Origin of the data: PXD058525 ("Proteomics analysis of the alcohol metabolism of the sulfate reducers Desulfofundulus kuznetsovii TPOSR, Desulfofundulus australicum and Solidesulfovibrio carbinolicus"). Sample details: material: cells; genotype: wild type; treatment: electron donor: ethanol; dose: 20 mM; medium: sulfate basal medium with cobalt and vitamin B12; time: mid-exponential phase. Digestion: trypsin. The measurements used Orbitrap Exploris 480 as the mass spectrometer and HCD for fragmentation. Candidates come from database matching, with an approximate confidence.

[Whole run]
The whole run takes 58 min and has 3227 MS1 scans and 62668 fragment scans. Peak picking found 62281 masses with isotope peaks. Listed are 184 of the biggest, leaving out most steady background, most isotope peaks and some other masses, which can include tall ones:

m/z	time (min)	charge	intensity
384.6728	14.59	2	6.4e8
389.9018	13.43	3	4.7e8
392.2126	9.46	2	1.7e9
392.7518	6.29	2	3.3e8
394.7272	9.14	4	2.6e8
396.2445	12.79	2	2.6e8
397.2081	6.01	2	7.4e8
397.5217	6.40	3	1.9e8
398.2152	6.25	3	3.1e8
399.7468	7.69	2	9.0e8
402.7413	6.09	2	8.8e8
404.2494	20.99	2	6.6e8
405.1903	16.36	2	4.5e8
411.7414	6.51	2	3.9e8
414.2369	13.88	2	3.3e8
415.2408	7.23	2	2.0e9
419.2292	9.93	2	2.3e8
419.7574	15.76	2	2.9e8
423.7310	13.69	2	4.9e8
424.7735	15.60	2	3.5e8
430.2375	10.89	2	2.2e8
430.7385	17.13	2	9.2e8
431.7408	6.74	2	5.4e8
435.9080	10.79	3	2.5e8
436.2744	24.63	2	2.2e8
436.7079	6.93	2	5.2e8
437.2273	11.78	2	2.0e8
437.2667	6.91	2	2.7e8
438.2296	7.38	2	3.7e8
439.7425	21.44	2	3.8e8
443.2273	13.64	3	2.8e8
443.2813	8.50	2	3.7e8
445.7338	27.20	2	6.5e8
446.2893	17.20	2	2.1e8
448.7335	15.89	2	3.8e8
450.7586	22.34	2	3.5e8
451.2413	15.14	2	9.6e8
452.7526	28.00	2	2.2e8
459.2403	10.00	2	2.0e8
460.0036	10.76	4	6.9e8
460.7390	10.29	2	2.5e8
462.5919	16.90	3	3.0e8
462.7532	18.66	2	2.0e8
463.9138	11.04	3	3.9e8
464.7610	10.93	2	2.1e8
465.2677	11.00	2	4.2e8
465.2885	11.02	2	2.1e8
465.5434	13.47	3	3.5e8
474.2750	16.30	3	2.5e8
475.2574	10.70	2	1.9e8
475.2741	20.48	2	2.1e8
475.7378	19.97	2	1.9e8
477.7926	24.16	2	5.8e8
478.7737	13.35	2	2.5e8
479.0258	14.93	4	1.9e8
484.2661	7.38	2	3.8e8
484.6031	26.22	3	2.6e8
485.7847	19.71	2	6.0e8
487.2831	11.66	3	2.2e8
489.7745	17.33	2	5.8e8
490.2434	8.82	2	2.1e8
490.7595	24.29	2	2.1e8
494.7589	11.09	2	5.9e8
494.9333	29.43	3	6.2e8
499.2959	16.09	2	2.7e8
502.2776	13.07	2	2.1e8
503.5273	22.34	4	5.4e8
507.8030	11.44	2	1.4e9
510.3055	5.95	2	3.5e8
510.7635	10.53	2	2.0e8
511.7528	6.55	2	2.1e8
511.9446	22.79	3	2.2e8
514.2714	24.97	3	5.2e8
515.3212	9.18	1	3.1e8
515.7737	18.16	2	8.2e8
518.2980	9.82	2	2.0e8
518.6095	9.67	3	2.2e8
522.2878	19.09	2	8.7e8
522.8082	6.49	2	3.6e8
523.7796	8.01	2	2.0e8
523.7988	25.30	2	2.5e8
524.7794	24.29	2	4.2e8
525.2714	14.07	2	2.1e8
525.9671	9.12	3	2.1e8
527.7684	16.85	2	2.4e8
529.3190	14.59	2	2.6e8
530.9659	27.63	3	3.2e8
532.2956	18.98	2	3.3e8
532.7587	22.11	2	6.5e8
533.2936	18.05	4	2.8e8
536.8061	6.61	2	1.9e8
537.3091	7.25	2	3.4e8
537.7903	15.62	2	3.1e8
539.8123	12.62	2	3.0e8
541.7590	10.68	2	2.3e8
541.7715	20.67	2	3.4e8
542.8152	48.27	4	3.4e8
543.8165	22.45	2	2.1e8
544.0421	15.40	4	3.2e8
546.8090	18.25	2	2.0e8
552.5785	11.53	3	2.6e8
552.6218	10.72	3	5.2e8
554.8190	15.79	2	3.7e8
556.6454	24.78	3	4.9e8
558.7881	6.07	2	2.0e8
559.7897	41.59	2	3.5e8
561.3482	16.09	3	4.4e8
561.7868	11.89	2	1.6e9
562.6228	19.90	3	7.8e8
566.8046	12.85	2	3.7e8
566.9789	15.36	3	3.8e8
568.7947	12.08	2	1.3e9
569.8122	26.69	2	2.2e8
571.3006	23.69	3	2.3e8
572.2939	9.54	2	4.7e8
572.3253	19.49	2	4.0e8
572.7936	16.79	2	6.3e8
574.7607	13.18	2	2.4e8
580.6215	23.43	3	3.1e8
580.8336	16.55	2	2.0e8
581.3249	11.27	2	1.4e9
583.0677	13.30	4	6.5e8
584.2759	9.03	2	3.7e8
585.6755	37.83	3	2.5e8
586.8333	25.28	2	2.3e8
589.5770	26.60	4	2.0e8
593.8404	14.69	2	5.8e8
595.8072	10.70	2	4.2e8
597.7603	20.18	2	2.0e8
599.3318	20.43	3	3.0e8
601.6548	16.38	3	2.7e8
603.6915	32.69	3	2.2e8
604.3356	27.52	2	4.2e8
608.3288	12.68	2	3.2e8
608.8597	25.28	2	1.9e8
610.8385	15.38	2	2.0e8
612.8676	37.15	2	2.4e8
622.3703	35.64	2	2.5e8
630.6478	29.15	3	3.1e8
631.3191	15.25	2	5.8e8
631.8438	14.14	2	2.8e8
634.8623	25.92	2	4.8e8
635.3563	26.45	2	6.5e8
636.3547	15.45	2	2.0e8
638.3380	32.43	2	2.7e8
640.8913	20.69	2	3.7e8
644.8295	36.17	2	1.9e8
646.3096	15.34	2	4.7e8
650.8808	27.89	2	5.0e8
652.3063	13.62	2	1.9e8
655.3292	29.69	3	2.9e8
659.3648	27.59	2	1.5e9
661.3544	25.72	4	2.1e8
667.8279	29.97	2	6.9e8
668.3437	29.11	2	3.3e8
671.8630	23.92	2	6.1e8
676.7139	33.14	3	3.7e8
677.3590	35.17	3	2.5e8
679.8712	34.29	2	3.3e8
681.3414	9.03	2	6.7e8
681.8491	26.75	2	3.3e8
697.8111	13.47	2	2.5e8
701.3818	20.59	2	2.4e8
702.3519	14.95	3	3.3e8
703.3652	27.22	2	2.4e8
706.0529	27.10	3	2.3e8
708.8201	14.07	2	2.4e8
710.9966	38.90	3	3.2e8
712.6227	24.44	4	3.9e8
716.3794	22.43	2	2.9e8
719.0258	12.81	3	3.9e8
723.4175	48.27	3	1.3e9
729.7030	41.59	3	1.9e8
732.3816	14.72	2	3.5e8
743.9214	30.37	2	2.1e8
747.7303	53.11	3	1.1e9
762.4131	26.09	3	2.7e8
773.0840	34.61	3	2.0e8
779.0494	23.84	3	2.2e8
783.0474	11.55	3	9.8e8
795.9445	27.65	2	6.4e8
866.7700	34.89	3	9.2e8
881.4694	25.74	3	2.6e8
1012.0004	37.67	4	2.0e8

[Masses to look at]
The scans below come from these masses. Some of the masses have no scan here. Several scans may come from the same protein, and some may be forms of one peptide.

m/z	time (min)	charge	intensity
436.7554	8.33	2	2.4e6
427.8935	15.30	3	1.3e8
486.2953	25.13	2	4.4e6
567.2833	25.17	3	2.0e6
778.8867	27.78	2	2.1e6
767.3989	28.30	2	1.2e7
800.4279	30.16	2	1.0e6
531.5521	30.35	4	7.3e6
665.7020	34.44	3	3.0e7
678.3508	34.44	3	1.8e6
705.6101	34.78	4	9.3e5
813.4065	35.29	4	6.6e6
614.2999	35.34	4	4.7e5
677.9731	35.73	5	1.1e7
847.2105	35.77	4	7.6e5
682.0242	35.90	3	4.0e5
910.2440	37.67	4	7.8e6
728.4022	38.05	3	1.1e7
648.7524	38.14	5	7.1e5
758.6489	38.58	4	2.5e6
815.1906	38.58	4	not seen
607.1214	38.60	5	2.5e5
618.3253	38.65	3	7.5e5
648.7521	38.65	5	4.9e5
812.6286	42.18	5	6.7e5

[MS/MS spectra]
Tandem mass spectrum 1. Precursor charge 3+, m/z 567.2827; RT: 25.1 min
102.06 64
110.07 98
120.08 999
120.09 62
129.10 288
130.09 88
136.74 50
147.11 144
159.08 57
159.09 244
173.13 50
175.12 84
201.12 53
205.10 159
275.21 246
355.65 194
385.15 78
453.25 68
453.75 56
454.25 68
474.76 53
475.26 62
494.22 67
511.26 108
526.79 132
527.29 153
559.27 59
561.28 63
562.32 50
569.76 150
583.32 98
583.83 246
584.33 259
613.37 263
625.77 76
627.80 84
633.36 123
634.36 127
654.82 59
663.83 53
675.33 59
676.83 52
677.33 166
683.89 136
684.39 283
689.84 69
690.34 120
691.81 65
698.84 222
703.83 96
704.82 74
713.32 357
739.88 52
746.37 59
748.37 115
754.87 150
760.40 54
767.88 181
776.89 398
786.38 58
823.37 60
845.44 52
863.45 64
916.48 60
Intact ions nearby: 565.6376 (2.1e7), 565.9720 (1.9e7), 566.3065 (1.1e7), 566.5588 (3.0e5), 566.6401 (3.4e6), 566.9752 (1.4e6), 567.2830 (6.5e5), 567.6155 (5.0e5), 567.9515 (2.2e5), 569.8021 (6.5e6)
Putative IDs:
1. FGVAAPEIVTDATDKK + a calcium ion in place of two protons (+37.947 Da) (site open), 90%
Source protein: inorganic diphosphatase (C3Y92_11915, A0A4P6HRG7, Solidesulfovibrio carbinolicus)
Labelled peaks:
y1	147.11
y2	275.21
y5	562.32
y11++	627.80
y13++	698.84
y14++	748.37
y15++	776.89
b2	205.10
b8	823.37
y1-H2O	129.10
y1-NH3	130.09
y7-H2O	760.40
y13-H2O++	689.84
y15-H2O++	767.88
prec-H2O+++	561.28
immonium F	120.08

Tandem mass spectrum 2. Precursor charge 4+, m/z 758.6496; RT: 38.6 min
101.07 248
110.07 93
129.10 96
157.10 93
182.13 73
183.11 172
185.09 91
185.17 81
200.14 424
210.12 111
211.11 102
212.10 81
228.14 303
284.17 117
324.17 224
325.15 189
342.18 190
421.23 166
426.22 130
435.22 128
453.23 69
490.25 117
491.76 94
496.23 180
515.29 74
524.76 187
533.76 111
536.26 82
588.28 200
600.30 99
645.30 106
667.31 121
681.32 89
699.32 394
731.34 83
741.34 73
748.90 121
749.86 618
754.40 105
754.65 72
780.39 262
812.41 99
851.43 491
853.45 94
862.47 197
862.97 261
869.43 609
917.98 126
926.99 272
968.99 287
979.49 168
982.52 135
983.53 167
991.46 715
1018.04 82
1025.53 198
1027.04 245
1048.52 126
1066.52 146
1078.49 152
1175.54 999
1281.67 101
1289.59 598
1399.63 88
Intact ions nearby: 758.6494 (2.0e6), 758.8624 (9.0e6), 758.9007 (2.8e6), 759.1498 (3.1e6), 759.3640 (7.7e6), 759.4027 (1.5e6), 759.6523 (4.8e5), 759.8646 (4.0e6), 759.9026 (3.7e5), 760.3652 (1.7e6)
Putative IDs:
1. LVDHSDLAQSLENLSKGELIGIYDHHK, 99%
Source protein: inorganic diphosphatase (C3Y92_11915, A0A4P6HRG7, Solidesulfovibrio carbinolicus)
Labelled peaks:
y2	284.17
y3	421.23
y4	536.26
y5	699.32
y6	812.41
y7	869.43
y7++	435.22
y8	982.52
y8++	491.76
y11	1281.67
y13++	748.90
y15++	862.47
y16++	926.99
y17++	983.53
y18++	1027.04
b6	667.31
b7	780.39
b8	851.43
b8++	426.22
b9	979.49
b9++	490.25
b10	1066.52
b10++	533.76
b18++	968.99
b19++	1025.53
y1-H2O	129.10
y5-H2O	681.32
y16-H2O++	917.98
y18-H2O++	1018.04
b6-H2O++	325.15
b10-H2O	1048.52
b10-H2O++	524.76
a2	185.17
prec-NH3++++	754.40
int(NL-CO)	200.14
int(NL)	228.14
immonium Q	101.07
immonium H	110.07
prec-NH3++++ iso1	754.65
y15++ iso1	862.97

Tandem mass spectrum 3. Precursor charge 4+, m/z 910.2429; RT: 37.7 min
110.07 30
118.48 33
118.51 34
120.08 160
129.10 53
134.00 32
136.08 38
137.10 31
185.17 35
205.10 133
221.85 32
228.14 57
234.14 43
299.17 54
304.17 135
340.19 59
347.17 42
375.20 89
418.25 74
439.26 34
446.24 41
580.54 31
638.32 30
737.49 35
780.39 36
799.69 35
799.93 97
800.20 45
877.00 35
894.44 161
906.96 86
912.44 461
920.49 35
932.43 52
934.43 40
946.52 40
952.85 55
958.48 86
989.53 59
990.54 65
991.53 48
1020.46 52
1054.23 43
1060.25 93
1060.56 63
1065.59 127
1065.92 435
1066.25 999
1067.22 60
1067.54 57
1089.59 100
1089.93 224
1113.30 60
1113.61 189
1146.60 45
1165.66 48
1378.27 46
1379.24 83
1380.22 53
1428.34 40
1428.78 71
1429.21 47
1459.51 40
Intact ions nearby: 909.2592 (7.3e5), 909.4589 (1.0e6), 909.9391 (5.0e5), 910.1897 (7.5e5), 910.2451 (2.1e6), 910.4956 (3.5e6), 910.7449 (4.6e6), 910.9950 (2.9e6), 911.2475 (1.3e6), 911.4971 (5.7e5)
Putative IDs:
1. FGVAAPEIVTDATDKKIILVDHSDLAQSLENLSK, 60%
Source protein: inorganic diphosphatase (C3Y92_11915, A0A4P6HRG7, Solidesulfovibrio carbinolicus), if the peptide is right
Labelled peaks:
y2	234.14
y9	989.53
b2	205.10
b3	304.17
b4	375.20
b5	446.24
y1-H2O	129.10
a5	418.25
immonium H	110.07
immonium F	120.08

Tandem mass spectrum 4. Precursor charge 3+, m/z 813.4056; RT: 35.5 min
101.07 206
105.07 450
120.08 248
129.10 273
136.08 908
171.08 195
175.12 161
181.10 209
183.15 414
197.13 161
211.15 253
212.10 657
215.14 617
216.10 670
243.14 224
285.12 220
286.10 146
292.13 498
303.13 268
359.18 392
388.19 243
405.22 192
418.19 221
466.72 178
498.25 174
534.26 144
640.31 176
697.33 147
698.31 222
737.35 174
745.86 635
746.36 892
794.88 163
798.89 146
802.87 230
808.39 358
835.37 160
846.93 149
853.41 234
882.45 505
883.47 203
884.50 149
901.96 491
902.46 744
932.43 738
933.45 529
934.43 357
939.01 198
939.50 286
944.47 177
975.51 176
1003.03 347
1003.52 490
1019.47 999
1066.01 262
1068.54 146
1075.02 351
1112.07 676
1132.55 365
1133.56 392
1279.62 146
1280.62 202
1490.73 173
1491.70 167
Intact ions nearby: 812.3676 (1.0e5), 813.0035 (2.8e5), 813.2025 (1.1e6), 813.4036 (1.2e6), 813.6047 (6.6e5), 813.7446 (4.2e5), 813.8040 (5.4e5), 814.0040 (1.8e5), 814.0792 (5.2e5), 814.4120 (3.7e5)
Putative IDs:
1. SQSMGAIAAAQGPLNPESAFVLEK plus a sodium ion in place of a proton (+21.982 Da), site not determined, 35%
Source protein: inorganic diphosphatase (C3Y92_11915, A0A4P6HRG7, Solidesulfovibrio carbinolicus), if the peptide is right
Labelled peaks:
y8	944.47
y16++	846.93
y17++	882.45
y18++	939.01
y20++	1003.03
y21++	1068.54
y22++	1112.07
b2	216.10
b3	303.13
b8	746.36
y1-H2O	129.10
b3-H2O	285.12
b3-NH3	286.10
int(SAFV)	405.22
immonium Q	101.07
immonium F	120.08

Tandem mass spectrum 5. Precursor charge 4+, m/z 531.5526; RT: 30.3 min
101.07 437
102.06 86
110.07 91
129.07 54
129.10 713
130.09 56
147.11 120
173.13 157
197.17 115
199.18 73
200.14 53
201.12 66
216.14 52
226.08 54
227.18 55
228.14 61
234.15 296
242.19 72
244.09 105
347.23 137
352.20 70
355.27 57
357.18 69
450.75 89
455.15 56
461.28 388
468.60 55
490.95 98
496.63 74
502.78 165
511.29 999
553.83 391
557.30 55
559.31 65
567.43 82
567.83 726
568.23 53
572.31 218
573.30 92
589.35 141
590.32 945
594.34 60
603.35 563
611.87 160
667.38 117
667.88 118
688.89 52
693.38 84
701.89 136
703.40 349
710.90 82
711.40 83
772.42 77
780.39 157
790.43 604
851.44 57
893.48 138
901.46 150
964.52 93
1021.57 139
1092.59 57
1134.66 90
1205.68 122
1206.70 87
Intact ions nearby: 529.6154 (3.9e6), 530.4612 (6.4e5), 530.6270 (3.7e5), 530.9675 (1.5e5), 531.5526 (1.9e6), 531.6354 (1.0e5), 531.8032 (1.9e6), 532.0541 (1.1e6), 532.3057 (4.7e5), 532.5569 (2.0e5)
Putative IDs:
1. KIILVDHSDLAQSLENLSK, 99%
Source protein: inorganic diphosphatase (C3Y92_11915, A0A4P6HRG7, Solidesulfovibrio carbinolicus)
Labelled peaks:
y1	147.11
y2	234.15
y3	347.23
y4	461.28
y5	590.32
y6	703.40
y6++	352.20
y7	790.43
b2	242.19
b3	355.27
b5	567.43
b9	1021.57
b9++	511.29
b10	1134.66
b10++	567.83
b11++	603.35
b12++	667.38
b13++	710.90
y1-H2O	129.10
y1-NH3	130.09
y2-H2O	216.14
y5-H2O	572.31
y7-H2O	772.42
y8-NH3	901.46
y8-H2O++	450.75
b9-NH3++	502.78
b10-NH3++	559.31
b11-H2O++	594.34
b13-H2O++	701.89
int(SL-CO)	173.13
int(II-CO)	199.18
int(NL-CO)	200.14
int(SL)	201.12
int(EN-H2O)	226.08
int(II)	227.18
int(NL)	228.14
int(EN)	244.09
int(LEN)	357.18
int(DHSD)	455.15
immonium Q	101.07
immonium E	102.06
immonium H	110.07
b12++ iso1	667.88
b13++ iso1	711.40

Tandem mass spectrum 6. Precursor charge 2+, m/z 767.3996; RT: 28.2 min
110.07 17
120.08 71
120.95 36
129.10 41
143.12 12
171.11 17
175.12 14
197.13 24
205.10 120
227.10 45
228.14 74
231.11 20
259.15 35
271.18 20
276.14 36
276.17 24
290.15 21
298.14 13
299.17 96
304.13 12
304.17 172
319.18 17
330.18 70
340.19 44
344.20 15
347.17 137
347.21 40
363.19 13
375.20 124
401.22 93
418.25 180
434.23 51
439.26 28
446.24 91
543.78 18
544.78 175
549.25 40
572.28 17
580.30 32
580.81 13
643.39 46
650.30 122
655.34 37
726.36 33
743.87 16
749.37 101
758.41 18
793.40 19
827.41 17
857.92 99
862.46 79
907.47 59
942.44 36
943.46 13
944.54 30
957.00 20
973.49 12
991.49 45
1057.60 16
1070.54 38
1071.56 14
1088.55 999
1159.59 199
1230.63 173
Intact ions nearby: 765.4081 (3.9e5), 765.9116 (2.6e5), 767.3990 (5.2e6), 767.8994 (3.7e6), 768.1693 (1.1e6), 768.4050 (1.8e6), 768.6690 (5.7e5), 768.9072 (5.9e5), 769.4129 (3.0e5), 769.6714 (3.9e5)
Putative IDs:
1. FGVAAPEIVTDATDK, 99%
Source protein: inorganic diphosphatase (C3Y92_11915, A0A4P6HRG7, Solidesulfovibrio carbinolicus)
Labelled peaks:
y3	363.19
y4	434.23
y5	549.25
y6	650.30
y7	749.37
y8	862.46
y9	991.49
y10	1088.55
y10++	544.78
y11	1159.59
y11++	580.30
y12	1230.63
b2	205.10
b3	304.17
b4	375.20
b5	446.24
y1-H2O	129.10
y9-H2O	973.49
y10-H2O	1070.54
a3	276.17
a4	347.21
a5	418.25
int(VA-CO)	143.12
int(VA)	171.11
int(PE)	227.10
int(GVA)	228.14
int(APE)	298.14
int(GVAA)	299.17
int(PEI)	340.19
int(PEIV)	439.26
int(PEIVTD)	655.34
immonium F	120.08

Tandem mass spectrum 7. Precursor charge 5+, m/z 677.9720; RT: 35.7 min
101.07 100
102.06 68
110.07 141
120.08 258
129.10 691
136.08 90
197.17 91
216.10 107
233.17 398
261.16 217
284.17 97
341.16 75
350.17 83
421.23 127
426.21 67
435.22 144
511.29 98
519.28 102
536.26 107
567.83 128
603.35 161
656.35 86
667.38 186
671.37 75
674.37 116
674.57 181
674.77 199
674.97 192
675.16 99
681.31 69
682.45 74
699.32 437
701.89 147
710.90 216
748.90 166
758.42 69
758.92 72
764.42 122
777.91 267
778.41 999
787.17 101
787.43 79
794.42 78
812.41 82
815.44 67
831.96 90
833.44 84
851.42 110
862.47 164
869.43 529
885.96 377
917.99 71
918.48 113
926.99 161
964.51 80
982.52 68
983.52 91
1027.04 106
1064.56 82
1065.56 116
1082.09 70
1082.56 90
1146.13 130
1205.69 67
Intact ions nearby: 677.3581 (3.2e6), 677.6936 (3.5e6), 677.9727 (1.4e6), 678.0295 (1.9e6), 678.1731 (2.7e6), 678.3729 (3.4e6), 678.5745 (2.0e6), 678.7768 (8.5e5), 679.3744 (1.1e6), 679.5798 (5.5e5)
Compared with scan 2, the neutral mass is about 354.25 Da heavier. The peaks in common include that scan's y6, y7, y7++, y8, y13++, y15++, y16++ and y18++. Shifted by that mass, divided by the ion's charge: scan 2's b8 to 1205.69 (b11 here), b8++ to 603.35 (b11++ here), b9++ to 667.38 (b12++ here), b10++ to 710.90 (b13++ here), b18++ to 1146.13 (b21++ here).
Putative IDs:
1. KIILVDHSDLAQSLENLSKGELIGIYDHHK, 99%
Source protein: inorganic diphosphatase (C3Y92_11915, A0A4P6HRG7, Solidesulfovibrio carbinolicus)
Labelled peaks:
y2	284.17
y3	421.23
y4	536.26
y5	699.32
y5++	350.17
y6	812.41
y7	869.43
y7++	435.22
y8	982.52
y13++	748.90
y15++	862.47
y16++	926.99
y18++	1027.04
b6	682.45
b9++	511.29
b10++	567.83
b11	1205.69
b11++	603.35
b12++	667.38
b13++	710.90
b15++	831.96
b21++	1146.13
b21+++	764.42
y1-H2O	129.10
y5-H2O	681.31
y5-H2O++	341.16
y7-H2O	851.42
y7-H2O++	426.21
y8-H2O	964.51
y16-H2O++	917.99
y19-NH3++	1082.56
b13-H2O++	701.89
b14-NH3++	758.92
prec-H2O^5	674.37
prec-NH3^5	674.57
int(QS)	216.10
immonium Q	101.07
immonium E	102.06
immonium H	110.07
immonium Y	136.08
prec-NH3^5 iso1	674.77
prec-NH3^5 iso2	674.97
y16-H2O++ iso1	918.48

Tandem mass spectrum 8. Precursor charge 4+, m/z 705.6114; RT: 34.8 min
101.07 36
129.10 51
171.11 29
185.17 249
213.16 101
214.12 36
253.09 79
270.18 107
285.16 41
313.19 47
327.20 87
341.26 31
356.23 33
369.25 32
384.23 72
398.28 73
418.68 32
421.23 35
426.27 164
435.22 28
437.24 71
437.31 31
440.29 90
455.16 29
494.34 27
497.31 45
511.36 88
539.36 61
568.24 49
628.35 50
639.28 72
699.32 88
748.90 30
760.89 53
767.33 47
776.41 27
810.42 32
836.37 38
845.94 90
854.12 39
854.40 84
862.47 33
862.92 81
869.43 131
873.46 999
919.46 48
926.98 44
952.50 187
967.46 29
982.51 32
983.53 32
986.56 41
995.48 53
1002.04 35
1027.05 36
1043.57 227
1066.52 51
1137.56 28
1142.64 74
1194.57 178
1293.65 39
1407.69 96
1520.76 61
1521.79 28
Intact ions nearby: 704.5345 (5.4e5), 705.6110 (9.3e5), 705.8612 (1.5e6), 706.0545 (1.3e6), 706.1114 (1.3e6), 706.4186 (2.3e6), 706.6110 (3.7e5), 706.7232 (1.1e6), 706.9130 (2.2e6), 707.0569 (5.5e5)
Against scan 2, the neutral mass is about 212.15 Da lighter. Recurring here: scan 2's y7, y7++, y8, y13++, y15++, y16++, y17++ and y18++. Moved by the same mass, divided by the ion's charge: scan 2's b6 to 455.16 (b4 here), b7 to 568.24 (b5 here), b8 to 639.28 (b6 here), b9 to 767.33 (b7 here), b18++ to 862.92 (b16++ here).
Putative IDs:
1. DHSDLAQSLENLSKGELIGIYDHHK, 99%
Source protein: inorganic diphosphatase (C3Y92_11915, A0A4P6HRG7, Solidesulfovibrio carbinolicus)
Labelled peaks:
y3	421.23
y5	699.32
y7	869.43
y7++	435.22
y8	982.51
y13++	748.90
y15++	862.47
y16++	926.98
y17++	983.53
y18++	1027.05
b2	253.09
b4	455.16
b5	568.24
b6	639.28
b7	767.33
b9	967.46
b16++	862.92
b17++	919.46
y1-H2O	129.10
b8-H2O	836.37
b8-H2O++	418.68
b14-H2O	1520.76
b16-NH3++	854.40
int(LAQ)	313.19
immonium Q	101.07

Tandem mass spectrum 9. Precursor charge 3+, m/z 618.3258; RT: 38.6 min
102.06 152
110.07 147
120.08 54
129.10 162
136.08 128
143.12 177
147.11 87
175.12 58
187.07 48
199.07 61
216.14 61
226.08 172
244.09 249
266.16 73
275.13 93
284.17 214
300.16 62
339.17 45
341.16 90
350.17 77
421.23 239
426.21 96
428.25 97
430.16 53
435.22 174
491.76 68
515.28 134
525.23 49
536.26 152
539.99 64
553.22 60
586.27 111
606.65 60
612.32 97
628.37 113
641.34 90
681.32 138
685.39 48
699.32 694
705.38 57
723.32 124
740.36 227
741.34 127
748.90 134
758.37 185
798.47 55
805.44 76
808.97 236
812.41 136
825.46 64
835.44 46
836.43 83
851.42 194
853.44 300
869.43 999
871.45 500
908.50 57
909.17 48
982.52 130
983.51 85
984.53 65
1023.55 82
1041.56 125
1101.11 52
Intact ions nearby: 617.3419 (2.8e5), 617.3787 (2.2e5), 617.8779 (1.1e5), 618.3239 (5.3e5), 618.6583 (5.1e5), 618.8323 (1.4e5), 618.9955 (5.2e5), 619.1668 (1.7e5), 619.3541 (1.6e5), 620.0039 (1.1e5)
Against scan 8, the neutral mass is about 966.46 Da lighter. Shared peaks include that scan's y3, y5, y7, y7++, y8 and y13++.
Putative IDs:
1. ENLSKGELIGIYDHHK, 99%
Source protein: inorganic diphosphatase (C3Y92_11915, A0A4P6HRG7, Solidesulfovibrio carbinolicus)
Labelled peaks:
y1	147.11
y2	284.17
y3	421.23
y4	536.26
y5	699.32
y5++	350.17
y6	812.41
y7	869.43
y7++	435.22
y8	982.52
y8++	491.76
y11++	641.34
y12++	705.38
y13++	748.90
y14++	805.44
b2	244.09
b7	758.37
b8	871.45
b10	1041.56
y1-H2O	129.10
y2-H2O	266.16
y5-H2O	681.32
y5-H2O++	341.16
y7-H2O	851.42
y7-H2O++	426.21
b2-H2O	226.08
b3-H2O	339.17
b7-H2O	740.36
b7-NH3	741.34
b8-H2O	853.44
b10-H2O	1023.55
a1	102.06
prec-H2O+++	612.32
int(GE)	187.07
int(SK)	216.14
int(HH)	275.13
int(GEL)	300.16
int(KGEL)	428.25
int(YDHH)	553.22
immonium H	110.07
immonium Y	136.08

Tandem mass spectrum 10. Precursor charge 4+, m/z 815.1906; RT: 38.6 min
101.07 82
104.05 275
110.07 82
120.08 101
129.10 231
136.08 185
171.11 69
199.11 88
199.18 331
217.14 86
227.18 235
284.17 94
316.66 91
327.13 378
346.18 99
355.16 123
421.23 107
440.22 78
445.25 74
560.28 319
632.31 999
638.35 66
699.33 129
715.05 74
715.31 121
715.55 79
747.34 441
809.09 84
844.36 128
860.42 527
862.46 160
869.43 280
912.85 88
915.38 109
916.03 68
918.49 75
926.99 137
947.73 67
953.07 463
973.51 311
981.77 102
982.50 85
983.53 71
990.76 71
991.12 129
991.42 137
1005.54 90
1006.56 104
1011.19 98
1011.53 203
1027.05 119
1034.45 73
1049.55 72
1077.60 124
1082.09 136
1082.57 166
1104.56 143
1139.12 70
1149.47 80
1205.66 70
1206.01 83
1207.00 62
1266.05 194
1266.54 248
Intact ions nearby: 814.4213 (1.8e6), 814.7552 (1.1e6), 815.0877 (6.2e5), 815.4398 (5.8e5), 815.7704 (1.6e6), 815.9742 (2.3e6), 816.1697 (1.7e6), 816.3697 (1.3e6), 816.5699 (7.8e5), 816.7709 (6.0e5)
Against scan 7, this peptide measures about 128.09 Da lighter. Recurring here: that scan's y2, y3, y5, y7, y8, y15++, y16++ and y18++. Shifted by that mass, divided by the ion's charge: that scan's b11 to 1077.60 (b10 here), b21++ to 1082.09 (b20++ here).
Putative IDs:
1. IILVDHSDLAQSLENLSKGELIGIYDHHK, 99%
Source protein: inorganic diphosphatase (C3Y92_11915, A0A4P6HRG7, Solidesulfovibrio carbinolicus)
Labelled peaks:
y2	284.17
y3	421.23
y5	699.33
y7	869.43
y8	982.50
y15++	862.46
y16++	926.99
y17++	983.53
y18++	1027.05
y26+++	973.51
y27+++	1011.19
b2	227.18
b9	1006.56
b10	1077.60
b11	1205.66
b20++	1082.09
y1-H2O	129.10
y16-NH3++	918.49
y19-NH3++	1082.57
b12-NH3++	638.35
a2	199.18
immonium Q	101.07
immonium H	110.07
immonium Y	136.08
y27+++ iso1	1011.53

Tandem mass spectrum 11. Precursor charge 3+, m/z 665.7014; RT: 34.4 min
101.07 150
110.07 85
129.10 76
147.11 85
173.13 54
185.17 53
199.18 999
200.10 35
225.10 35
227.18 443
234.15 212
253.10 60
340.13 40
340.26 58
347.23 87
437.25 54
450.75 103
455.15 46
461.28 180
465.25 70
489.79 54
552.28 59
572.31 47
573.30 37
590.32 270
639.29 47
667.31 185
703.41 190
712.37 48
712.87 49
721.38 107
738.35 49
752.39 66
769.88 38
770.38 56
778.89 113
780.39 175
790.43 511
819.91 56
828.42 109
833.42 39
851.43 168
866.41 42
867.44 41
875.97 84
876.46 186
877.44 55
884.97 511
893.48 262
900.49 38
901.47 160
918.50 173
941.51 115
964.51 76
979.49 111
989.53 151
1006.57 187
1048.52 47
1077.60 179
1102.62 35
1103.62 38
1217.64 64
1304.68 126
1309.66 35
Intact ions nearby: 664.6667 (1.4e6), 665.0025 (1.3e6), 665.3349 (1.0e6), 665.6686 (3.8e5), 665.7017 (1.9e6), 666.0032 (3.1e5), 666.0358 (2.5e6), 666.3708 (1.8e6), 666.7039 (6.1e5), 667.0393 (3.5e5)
Against scan 5, this peptide measures about 128.10 Da lighter. The peaks in common include scan 5's y1, y2, y3, y4, y5, y6 and y7. Moved by the same mass: scan 5's b3 to 227.18 (b2 here), b9 to 893.48 (b8 here), b10 to 1006.57 (b9 here).
Putative IDs:
1. IILVDHSDLAQSLENLSK, 99%
Source protein: inorganic diphosphatase (C3Y92_11915, A0A4P6HRG7, Solidesulfovibrio carbinolicus)
Labelled peaks:
y1	147.11
y2	234.15
y3	347.23
y4	461.28
y5	590.32
y6	703.41
y7	790.43
y8	918.50
y9	989.53
y10	1102.62
y11	1217.64
y12	1304.68
y13++	721.38
y14++	778.89
y15++	828.42
y16++	884.97
y17++	941.51
b2	227.18
b3	340.26
b8	893.48
b9	1006.57
b10	1077.60
y1-H2O	129.10
y5-H2O	572.31
y5-NH3	573.30
y8-H2O	900.49
y8-NH3	901.47
y8-H2O++	450.75
y13-H2O++	712.37
y13-NH3++	712.87
y14-H2O++	769.88
y14-NH3++	770.38
y15-NH3++	819.91
y16-H2O++	875.97
y16-NH3++	876.46
a2	199.18
int(AQ)	200.10
int(HS)	225.10
int(DH)	253.10
int(DHS)	340.13
int(DHSD)	455.15
int(LVDH)	465.25
immonium Q	101.07
immonium H	110.07
y10 iso1	1103.62

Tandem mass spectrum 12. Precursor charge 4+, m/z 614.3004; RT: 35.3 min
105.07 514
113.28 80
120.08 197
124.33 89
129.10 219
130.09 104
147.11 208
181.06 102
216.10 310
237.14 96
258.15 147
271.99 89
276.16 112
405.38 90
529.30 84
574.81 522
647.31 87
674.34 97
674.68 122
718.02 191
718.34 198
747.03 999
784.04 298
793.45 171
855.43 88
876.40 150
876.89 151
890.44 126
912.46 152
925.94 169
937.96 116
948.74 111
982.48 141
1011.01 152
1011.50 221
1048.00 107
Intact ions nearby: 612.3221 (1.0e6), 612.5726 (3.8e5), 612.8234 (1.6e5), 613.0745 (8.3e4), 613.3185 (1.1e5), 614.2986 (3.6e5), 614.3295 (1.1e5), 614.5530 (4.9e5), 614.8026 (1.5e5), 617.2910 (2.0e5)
Putative IDs:
1. SQSMGAIAAAQGPLNPESAFVLEK with a calcium ion in place of two protons (+37.947 Da) (unlocalised), 40%
Source protein: inorganic diphosphatase (C3Y92_11915, A0A4P6HRG7, Solidesulfovibrio carbinolicus), if the peptide is right
Labelled peaks:
y1	147.11
y2	276.16
y7	793.45
y17++	890.44
y20++	1011.01
b2	216.10
y1-H2O	129.10
y1-NH3	130.09
y2-H2O	258.15
immonium F	120.08

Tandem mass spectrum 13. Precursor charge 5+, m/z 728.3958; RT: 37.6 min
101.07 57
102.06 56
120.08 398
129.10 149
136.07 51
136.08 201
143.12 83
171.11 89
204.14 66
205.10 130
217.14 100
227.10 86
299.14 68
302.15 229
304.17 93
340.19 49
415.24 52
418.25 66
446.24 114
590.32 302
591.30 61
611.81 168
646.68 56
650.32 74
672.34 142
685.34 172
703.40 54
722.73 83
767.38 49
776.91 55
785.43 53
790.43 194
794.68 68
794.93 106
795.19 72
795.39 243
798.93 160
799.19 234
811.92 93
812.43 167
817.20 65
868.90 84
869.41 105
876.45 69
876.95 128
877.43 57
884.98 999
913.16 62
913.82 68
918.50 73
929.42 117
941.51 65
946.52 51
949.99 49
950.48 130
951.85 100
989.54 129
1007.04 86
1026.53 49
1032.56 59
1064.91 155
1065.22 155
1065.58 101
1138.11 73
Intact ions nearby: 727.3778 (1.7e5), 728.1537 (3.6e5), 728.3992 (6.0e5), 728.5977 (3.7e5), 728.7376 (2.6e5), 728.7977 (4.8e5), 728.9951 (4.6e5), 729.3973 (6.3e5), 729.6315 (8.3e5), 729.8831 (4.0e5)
Relative to scan 5, the neutral mass is about 1514.76 Da heavier. Recurring here: scan 5's y5, y6 and y7.
Putative IDs:
1. FGVAAPEIVTDATDKKIILVDHSDLAQSLENLSK, 90%
Source protein: inorganic diphosphatase (C3Y92_11915, A0A4P6HRG7, Solidesulfovibrio carbinolicus)
Labelled peaks:
y5	590.32
y6	703.40
y7	790.43
y8	918.50
y9	989.54
y17++	941.51
y26+++	951.85
y28+++	1032.56
y29+++	1064.91
b2	205.10
b3	304.17
b5	446.24
b7	672.34
y1-H2O	129.10
y16-NH3++	876.45
a5	418.25
int(PEI)	340.19
immonium Q	101.07
immonium E	102.06
immonium F	120.08
y16-NH3++ iso1	876.95

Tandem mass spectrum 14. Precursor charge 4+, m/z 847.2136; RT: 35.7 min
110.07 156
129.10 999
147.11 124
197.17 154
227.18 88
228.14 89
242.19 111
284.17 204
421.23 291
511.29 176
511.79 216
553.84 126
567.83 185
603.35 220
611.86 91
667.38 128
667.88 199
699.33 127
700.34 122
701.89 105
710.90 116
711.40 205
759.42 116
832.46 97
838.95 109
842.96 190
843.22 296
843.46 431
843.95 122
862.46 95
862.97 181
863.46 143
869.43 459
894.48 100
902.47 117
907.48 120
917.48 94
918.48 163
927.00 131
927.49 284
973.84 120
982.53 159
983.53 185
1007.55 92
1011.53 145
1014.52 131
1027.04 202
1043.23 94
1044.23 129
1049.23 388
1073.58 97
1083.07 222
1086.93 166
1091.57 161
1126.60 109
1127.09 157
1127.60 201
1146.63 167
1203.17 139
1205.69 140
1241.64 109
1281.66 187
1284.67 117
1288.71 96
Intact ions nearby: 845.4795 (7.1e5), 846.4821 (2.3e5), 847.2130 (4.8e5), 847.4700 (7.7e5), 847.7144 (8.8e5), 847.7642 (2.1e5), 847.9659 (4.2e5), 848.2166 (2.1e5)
The same neutral mass as scan 7, at another charge and at about the same time. The peaks in common include scan 7's y2, y3, y5, y7, y8, y15++, y16++ and y18++.
Putative IDs:
1. KIILVDHSDLAQSLENLSKGELIGIYDHHK, 90%
Source protein: inorganic diphosphatase (C3Y92_11915, A0A4P6HRG7, Solidesulfovibrio carbinolicus)
Labelled peaks:
y1	147.11
y2	284.17
y3	421.23
y5	699.33
y7	869.43
y8	982.53
y11	1281.66
y15++	862.46
y16++	927.00
y17++	983.53
y18++	1027.04
y20++	1126.60
b2	242.19
b9++	511.29
b10++	567.83
b11	1205.69
b11++	603.35
b12++	667.38
b13++	710.90
y1-H2O	129.10
y16-NH3++	918.48
b13-H2O++	701.89
prec-NH3++++	842.96
immonium H	110.07
b9++ iso1	511.79
b12++ iso1	667.88
prec-NH3++++ iso1	843.22
prec-NH3++++ iso2	843.46

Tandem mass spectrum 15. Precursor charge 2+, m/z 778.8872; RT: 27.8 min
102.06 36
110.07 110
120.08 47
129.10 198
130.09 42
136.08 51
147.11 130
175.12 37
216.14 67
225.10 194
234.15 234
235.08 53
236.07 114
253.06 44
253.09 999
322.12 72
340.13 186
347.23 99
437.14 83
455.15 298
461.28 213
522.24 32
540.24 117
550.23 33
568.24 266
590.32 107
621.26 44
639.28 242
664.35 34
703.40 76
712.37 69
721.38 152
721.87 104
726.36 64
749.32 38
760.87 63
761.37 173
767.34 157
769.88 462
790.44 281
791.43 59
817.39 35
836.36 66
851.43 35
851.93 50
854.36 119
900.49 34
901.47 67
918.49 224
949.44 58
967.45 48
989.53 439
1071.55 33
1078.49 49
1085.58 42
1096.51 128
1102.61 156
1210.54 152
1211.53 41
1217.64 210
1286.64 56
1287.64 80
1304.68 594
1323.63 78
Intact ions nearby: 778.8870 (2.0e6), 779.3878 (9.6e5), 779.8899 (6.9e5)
Against scan 11, the neutral mass is about 438.32 Da lighter. The peaks in common include scan 11's y6, y7, y8, y9, y10, y11, y12 and y13++. Moved by the same mass: that scan's b8 to 455.15 (b4 here), b9 to 568.24 (b5 here), b10 to 639.28 (b6 here).
Putative IDs:
1. DHSDLAQSLENLSK, 99%
Source protein: inorganic diphosphatase (C3Y92_11915, A0A4P6HRG7, Solidesulfovibrio carbinolicus)
Labelled peaks:
y1	147.11
y2	234.15
y3	347.23
y4	461.28
y5	590.32
y6	703.40
y7	790.44
y8	918.49
y9	989.53
y10	1102.61
y11	1217.64
y12	1304.68
y13++	721.38
b2	253.09
b3	340.13
b4	455.15
b5	568.24
b6	639.28
b7	767.34
b8	854.36
b9	967.45
b10	1096.51
b11	1210.54
b12	1323.63
y1-H2O	129.10
y1-NH3	130.09
y2-H2O	216.14
y8-H2O	900.49
y8-NH3	901.47
y12-NH3	1287.64
y13-H2O++	712.37
b2-H2O	235.08
b3-H2O	322.12
b4-H2O	437.14
b5-H2O	550.23
b6-H2O	621.26
b7-H2O	749.32
b8-H2O	836.36
b9-H2O	949.44
b10-H2O	1078.49
b10-NH3++	540.24
a2	225.10
prec-H2O++	769.88
immonium E	102.06
immonium H	110.07

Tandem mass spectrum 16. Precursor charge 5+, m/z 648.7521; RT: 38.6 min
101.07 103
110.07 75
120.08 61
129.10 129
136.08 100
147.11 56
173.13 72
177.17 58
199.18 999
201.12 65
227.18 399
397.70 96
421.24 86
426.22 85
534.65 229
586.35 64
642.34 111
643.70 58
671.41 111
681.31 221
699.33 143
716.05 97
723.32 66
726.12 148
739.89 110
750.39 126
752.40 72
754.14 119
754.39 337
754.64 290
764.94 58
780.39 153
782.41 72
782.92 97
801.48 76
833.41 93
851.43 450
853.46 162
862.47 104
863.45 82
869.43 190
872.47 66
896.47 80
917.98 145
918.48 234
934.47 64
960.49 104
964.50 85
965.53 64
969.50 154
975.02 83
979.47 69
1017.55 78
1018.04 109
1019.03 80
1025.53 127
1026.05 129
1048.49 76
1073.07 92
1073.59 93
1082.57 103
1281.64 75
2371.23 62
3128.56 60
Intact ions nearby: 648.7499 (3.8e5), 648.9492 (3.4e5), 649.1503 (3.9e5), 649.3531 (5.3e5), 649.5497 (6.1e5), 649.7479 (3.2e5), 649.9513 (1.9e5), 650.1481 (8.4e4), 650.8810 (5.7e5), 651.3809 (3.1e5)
Putative IDs: none found

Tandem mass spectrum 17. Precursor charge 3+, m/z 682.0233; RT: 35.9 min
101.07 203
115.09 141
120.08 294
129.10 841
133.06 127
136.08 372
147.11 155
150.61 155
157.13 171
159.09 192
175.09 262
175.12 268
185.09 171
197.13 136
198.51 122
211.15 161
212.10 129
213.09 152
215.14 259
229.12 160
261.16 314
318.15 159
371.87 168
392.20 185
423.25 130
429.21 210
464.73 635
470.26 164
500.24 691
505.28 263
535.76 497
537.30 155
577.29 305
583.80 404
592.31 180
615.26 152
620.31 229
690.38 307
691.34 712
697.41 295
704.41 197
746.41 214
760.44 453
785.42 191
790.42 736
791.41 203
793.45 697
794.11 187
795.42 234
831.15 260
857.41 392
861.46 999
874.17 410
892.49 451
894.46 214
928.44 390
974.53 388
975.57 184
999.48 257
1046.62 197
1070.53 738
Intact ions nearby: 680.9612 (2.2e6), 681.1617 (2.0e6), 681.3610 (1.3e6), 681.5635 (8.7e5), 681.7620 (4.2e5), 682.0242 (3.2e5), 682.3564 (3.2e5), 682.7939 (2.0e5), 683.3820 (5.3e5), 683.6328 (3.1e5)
Putative IDs:
1. KNPDTDSVAAAIAVADLMNK, 99%
Source protein: inorganic diphosphatase (C3Y92_11915, A0A4P6HRG7, Solidesulfovibrio carbinolicus)
Labelled peaks:
y1	147.11
y2	261.16
y3	392.20
y4	505.28
y5	620.31
y6	691.34
y7	790.42
y8	861.46
y9	974.53
y16++	795.42
b8	857.41
b8++	429.21
b9	928.44
b9++	464.73
b10	999.48
b10++	500.24
b11	1070.53
b11++	535.76
b12++	592.31
y1-H2O	129.10
int(PD-CO)	185.09
int(NP)	212.10
int(PD)	213.09

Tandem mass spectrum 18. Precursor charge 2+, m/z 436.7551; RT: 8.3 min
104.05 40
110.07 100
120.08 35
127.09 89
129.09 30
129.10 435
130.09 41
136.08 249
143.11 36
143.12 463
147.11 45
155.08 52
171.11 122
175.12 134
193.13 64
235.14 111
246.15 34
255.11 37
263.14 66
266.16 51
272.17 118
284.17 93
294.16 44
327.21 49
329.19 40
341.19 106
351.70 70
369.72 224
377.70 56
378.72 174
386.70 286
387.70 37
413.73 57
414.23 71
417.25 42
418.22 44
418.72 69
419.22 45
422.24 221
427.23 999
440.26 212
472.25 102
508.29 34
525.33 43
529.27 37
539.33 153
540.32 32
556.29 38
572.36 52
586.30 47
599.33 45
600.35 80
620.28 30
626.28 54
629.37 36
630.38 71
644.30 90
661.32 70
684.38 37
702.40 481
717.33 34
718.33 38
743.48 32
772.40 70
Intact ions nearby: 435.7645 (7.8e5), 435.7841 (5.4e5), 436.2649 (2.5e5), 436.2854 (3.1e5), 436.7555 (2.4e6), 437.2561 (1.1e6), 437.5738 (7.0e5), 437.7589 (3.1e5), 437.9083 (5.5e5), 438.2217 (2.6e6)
Putative IDs:
1. AVYVVGHK, 95%
Source protein: inorganic diphosphatase (C3Y92_11915, A0A4P6HRG7, Solidesulfovibrio carbinolicus)
Labelled peaks:
y1	147.11
y2	284.17
y3	341.19
y4	440.26
y5	539.33
y6	702.40
y6++	351.70
b2	171.11
y1-H2O	129.10
y1-NH3	130.09
y2-H2O	266.16
a2	143.12
int(VGH)	294.16
immonium H	110.07
immonium Y	136.08

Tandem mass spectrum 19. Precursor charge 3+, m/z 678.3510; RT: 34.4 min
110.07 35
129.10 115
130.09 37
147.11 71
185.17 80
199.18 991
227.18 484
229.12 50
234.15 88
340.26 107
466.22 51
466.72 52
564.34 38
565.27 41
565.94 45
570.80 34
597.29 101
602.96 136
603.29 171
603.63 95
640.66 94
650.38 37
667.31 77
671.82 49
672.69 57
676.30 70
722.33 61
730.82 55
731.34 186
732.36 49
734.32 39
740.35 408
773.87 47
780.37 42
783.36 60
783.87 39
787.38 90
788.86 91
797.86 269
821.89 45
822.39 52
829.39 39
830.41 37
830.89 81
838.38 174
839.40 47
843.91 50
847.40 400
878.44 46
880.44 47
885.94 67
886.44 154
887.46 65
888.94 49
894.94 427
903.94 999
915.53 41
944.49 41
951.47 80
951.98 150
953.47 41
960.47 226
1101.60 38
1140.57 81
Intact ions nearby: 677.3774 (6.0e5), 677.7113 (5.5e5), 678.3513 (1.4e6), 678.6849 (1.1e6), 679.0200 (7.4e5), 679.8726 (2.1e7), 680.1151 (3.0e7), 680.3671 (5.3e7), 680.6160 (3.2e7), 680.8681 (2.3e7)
Against scan 11, this peptide measures about 37.95 Da heavier. Recurring here: scan 11's b2, b3, y1 and y2. Shifted by that mass, divided by the ion's charge: scan 11's y10 to 1140.57, y13++ to 740.35, y14++ to 797.86, y15++ to 847.40, y16++ to 903.94.
Putative IDs:
1. IILVDHSDLAQSLENLSK with a calcium ion in place of two protons (+37.947 Da); the site is not settled, 90%
Source protein: inorganic diphosphatase (C3Y92_11915, A0A4P6HRG7, Solidesulfovibrio carbinolicus)
Labelled peaks:
y1	147.11
y2	234.15
y10	1140.57
y12++	671.82
y13++	740.35
y14++	797.86
y15++	847.40
y15+++	565.27
y16++	903.94
y16+++	602.96
y17++	960.47
y17+++	640.66
b2	227.18
b3	340.26
b15++	843.91
y1-H2O	129.10
y1-NH3	130.09
y13-H2O++	731.34
y14-H2O++	788.86
y15-H2O++	838.38
y16-H2O++	894.94
y17-H2O++	951.47
y17-NH3++	951.98
a2	199.18
prec-NH3+++	672.69
int(DL)	229.12
immonium H	110.07
y16+++ iso1	603.29

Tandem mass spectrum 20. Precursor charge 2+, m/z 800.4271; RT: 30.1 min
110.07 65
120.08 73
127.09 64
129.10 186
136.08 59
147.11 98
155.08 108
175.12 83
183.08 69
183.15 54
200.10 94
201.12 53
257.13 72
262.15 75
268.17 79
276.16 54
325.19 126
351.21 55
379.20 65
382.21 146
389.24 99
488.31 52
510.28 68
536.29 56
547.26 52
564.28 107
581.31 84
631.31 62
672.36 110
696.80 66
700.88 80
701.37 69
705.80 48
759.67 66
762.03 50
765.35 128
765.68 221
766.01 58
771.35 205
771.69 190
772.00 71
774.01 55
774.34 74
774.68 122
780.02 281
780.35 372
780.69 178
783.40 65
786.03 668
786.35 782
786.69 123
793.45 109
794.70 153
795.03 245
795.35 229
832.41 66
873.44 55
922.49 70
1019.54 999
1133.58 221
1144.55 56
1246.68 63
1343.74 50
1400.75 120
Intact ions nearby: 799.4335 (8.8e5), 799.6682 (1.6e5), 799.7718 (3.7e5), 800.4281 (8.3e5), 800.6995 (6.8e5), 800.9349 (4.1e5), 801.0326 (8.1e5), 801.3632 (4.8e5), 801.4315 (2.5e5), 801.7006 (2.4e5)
Putative IDs:
1. AQGPLNPESAFVLEK, 99%
Source protein: inorganic diphosphatase (C3Y92_11915, A0A4P6HRG7, Solidesulfovibrio carbinolicus)
Labelled peaks:
y1	147.11
y2	276.16
y3	389.24
y4	488.31
y7	793.45
y8	922.49
y9	1019.54
y9++	510.28
y10	1133.58
y11	1246.68
y12	1343.74
y12++	672.36
y13	1400.75
y13++	700.88
b2	200.10
b3	257.13
b6	581.31
y1-H2O	129.10
b2-NH3	183.08
b6-NH3	564.28
int(GPL)	268.17
int(PLN)	325.19
int(GPLN)	382.21
int(PESAFV)	631.31
immonium F	120.08

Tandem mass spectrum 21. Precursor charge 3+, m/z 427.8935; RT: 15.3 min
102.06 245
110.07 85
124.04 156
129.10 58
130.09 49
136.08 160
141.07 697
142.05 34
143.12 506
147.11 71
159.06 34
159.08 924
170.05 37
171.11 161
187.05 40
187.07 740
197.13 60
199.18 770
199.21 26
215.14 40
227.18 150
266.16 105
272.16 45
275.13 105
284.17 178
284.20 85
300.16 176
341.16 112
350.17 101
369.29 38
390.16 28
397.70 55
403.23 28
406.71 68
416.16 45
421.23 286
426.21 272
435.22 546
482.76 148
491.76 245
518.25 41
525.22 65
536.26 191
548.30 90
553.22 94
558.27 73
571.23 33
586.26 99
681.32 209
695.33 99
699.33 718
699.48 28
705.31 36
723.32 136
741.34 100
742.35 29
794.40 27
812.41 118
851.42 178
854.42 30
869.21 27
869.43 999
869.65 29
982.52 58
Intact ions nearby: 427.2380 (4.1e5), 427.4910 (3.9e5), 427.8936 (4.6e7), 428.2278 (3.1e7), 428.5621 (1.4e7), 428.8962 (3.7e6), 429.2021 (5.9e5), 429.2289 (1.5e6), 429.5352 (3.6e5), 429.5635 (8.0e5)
Compared with scan 9, this peptide measures about 571.30 Da lighter. Recurring here: that scan's y4, y5, y5++, y6, y7, y7++, y8 and y8++. Shifted by that mass: scan 9's b7 to 187.07 (b2 here), b8 to 300.16 (b3 here).
Putative IDs:
1. GELIGIYDHHK, 99%
Source protein: inorganic diphosphatase (C3Y92_11915, A0A4P6HRG7, Solidesulfovibrio carbinolicus)
Labelled peaks:
y1	147.11
y3	421.23
y4	536.26
y5	699.33
y5++	350.17
y6	812.41
y6++	406.71
y7	869.43
y7++	435.22
y8	982.52
y8++	491.76
y9++	548.30
b2	187.07
b3	300.16
y1-H2O	129.10
y1-NH3	130.09
y2-H2O	266.16
y3-H2O	403.23
y4-H2O	518.25
y5-H2O	681.32
y5-H2O++	341.16
y6-H2O	794.40
y6-H2O++	397.70
y7-H2O	851.42
y7-H2O++	426.21
y8-H2O++	482.76
a2	159.08
a3	272.16
int(IG-CO)	143.12
int(IG)	171.11
int(LI-CO)	199.18
int(LI)	227.18
int(HH)	275.13
int(DHH)	390.16
int(YDH)	416.16
int(YDHH)	553.22
immonium E	102.06
immonium H	110.07
immonium Y	136.08

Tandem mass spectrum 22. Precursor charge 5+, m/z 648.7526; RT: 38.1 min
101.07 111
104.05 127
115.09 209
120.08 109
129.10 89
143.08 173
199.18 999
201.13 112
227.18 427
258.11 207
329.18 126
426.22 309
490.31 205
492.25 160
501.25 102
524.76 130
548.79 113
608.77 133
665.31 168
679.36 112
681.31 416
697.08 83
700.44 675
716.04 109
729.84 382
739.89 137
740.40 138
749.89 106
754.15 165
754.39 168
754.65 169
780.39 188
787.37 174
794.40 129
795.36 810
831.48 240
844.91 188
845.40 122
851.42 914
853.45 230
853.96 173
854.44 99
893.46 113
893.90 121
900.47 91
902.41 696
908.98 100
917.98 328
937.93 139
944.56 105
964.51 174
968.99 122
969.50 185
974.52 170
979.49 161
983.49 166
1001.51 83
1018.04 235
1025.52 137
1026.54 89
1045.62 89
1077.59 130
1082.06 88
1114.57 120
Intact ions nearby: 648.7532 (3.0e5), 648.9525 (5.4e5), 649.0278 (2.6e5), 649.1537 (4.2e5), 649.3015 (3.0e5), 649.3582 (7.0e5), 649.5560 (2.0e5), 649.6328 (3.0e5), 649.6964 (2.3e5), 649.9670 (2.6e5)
Putative IDs:
1. IILVDHSDLAQSLENLSKGELIGIYD[-18.0106]HHK, 35%
Source protein: inorganic diphosphatase (C3Y92_11915, A0A4P6HRG7, Solidesulfovibrio carbinolicus), if the peptide is right
Labelled peaks:
y5	681.31
y6	794.40
y7	851.42
y7++	426.22
y8	964.51
y13++	739.89
y15++	853.45
y16++	917.98
y17++	974.52
y18++	1018.04
b2	227.18
b8	893.46
b10	1077.59
b20++	1082.06
y1-H2O	129.10
y16-H2O++	908.98
a2	199.18
int(QSL)	329.18
immonium Q	101.07
y13++ iso1	740.40

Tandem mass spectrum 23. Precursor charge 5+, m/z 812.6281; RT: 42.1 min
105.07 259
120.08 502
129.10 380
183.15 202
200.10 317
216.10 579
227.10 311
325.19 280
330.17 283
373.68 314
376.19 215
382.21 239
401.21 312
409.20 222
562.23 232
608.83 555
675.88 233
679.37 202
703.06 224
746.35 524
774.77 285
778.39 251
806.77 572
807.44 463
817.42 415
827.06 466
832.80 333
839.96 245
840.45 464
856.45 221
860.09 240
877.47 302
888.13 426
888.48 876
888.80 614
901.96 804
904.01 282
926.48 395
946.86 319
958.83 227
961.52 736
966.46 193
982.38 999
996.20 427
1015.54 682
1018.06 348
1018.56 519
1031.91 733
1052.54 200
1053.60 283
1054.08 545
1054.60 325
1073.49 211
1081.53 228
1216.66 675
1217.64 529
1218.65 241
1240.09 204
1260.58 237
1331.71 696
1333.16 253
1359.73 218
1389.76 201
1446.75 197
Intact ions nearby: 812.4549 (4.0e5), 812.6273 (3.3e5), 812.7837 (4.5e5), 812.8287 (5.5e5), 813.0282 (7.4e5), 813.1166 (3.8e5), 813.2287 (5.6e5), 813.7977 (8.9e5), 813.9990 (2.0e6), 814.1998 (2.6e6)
Putative IDs:
1. SQSMGAIAAAQGPLNPESAFVLEKFGVAAPEIVTDATDKK, 60%
Source protein: inorganic diphosphatase (C3Y92_11915, A0A4P6HRG7, Solidesulfovibrio carbinolicus), if the peptide is right
Labelled peaks:
y7	778.39
y8	877.47
y11	1216.66
y11++	608.83
y23++	1218.65
y25++	1331.71
y25+++	888.13
y28+++	996.20
b2	216.10
b6	562.23
b8	746.35
b12	1073.49
y1-H2O	129.10
y6-H2O++	330.17
int(PLN)	325.19
int(GPLN)	382.21
immonium F	120.08

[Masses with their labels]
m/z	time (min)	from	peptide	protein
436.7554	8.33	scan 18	AVYVVGHK	inorganic diphosphatase (A0A4P6HRG7)
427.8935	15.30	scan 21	GELIGIYDHHK	inorganic diphosphatase (A0A4P6HRG7)
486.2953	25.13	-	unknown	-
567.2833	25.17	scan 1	FGVAAPEIVTDATDKK and a calcium ion in place of two protons (+37.947 Da), position not fixed by the fragments	inorganic diphosphatase (A0A4P6HRG7)
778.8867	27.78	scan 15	DHSDLAQSLENLSK	inorganic diphosphatase (A0A4P6HRG7)
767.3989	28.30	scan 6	FGVAAPEIVTDATDK	inorganic diphosphatase (A0A4P6HRG7)
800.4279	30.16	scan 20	AQGPLNPESAFVLEK	inorganic diphosphatase (A0A4P6HRG7)
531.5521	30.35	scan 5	KIILVDHSDLAQSLENLSK	inorganic diphosphatase (A0A4P6HRG7)
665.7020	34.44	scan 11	IILVDHSDLAQSLENLSK	inorganic diphosphatase (A0A4P6HRG7)
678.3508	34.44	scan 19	IILVDHSDLAQSLENLSK, carrying a calcium ion in place of two protons (+37.947 Da) at an undetermined site	inorganic diphosphatase (A0A4P6HRG7)
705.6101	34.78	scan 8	DHSDLAQSLENLSKGELIGIYDHHK	inorganic diphosphatase (A0A4P6HRG7)
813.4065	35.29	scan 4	SQSMGAIAAAQGPLNPESAFVLEK and a sodium ion in place of a proton (+21.982 Da), position not fixed by the fragments (only a guess)	inorganic diphosphatase (A0A4P6HRG7), if the peptide is right
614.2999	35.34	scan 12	SQSMGAIAAAQGPLNPESAFVLEK with a calcium ion in place of two protons (+37.947 Da) (unlocalised) (only a guess)	inorganic diphosphatase (A0A4P6HRG7), if the peptide is right
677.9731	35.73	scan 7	KIILVDHSDLAQSLENLSKGELIGIYDHHK	inorganic diphosphatase (A0A4P6HRG7)
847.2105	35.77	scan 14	KIILVDHSDLAQSLENLSKGELIGIYDHHK	inorganic diphosphatase (A0A4P6HRG7)
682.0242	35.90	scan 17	KNPDTDSVAAAIAVADLMNK	inorganic diphosphatase (A0A4P6HRG7)
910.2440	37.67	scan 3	FGVAAPEIVTDATDKKIILVDHSDLAQSLENLSK (uncertain)	inorganic diphosphatase (A0A4P6HRG7), if the peptide is right
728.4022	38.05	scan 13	FGVAAPEIVTDATDKKIILVDHSDLAQSLENLSK	inorganic diphosphatase (A0A4P6HRG7)
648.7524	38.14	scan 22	IILVDHSDLAQSLENLSKGELIGIYD[-18.0106]HHK (only a guess)	inorganic diphosphatase (A0A4P6HRG7), if the peptide is right
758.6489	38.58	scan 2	LVDHSDLAQSLENLSKGELIGIYDHHK	inorganic diphosphatase (A0A4P6HRG7)
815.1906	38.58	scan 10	IILVDHSDLAQSLENLSKGELIGIYDHHK	inorganic diphosphatase (A0A4P6HRG7)
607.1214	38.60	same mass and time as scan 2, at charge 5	LVDHSDLAQSLENLSKGELIGIYDHHK	inorganic diphosphatase (A0A4P6HRG7)
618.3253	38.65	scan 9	ENLSKGELIGIYDHHK	inorganic diphosphatase (A0A4P6HRG7)
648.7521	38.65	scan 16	unknown	-
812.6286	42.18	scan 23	SQSMGAIAAAQGPLNPESAFVLEKFGVAAPEIVTDATDKK (uncertain)	inorganic diphosphatase (A0A4P6HRG7), if the peptide is right

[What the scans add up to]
- Scans 1, 2, 5, 6, 7, 8, 9, 10, 11, 13, 14, 15, 17, 18, 19, 20 and 21: 15 peptides of inorganic diphosphatase (C3Y92_11915, A0A4P6HRG7, Solidesulfovibrio carbinolicus). These scans cover residues 2-28 and 38-97 of its 306 residues. Scans 3, 4, 12, 22 and 23 may belong here too.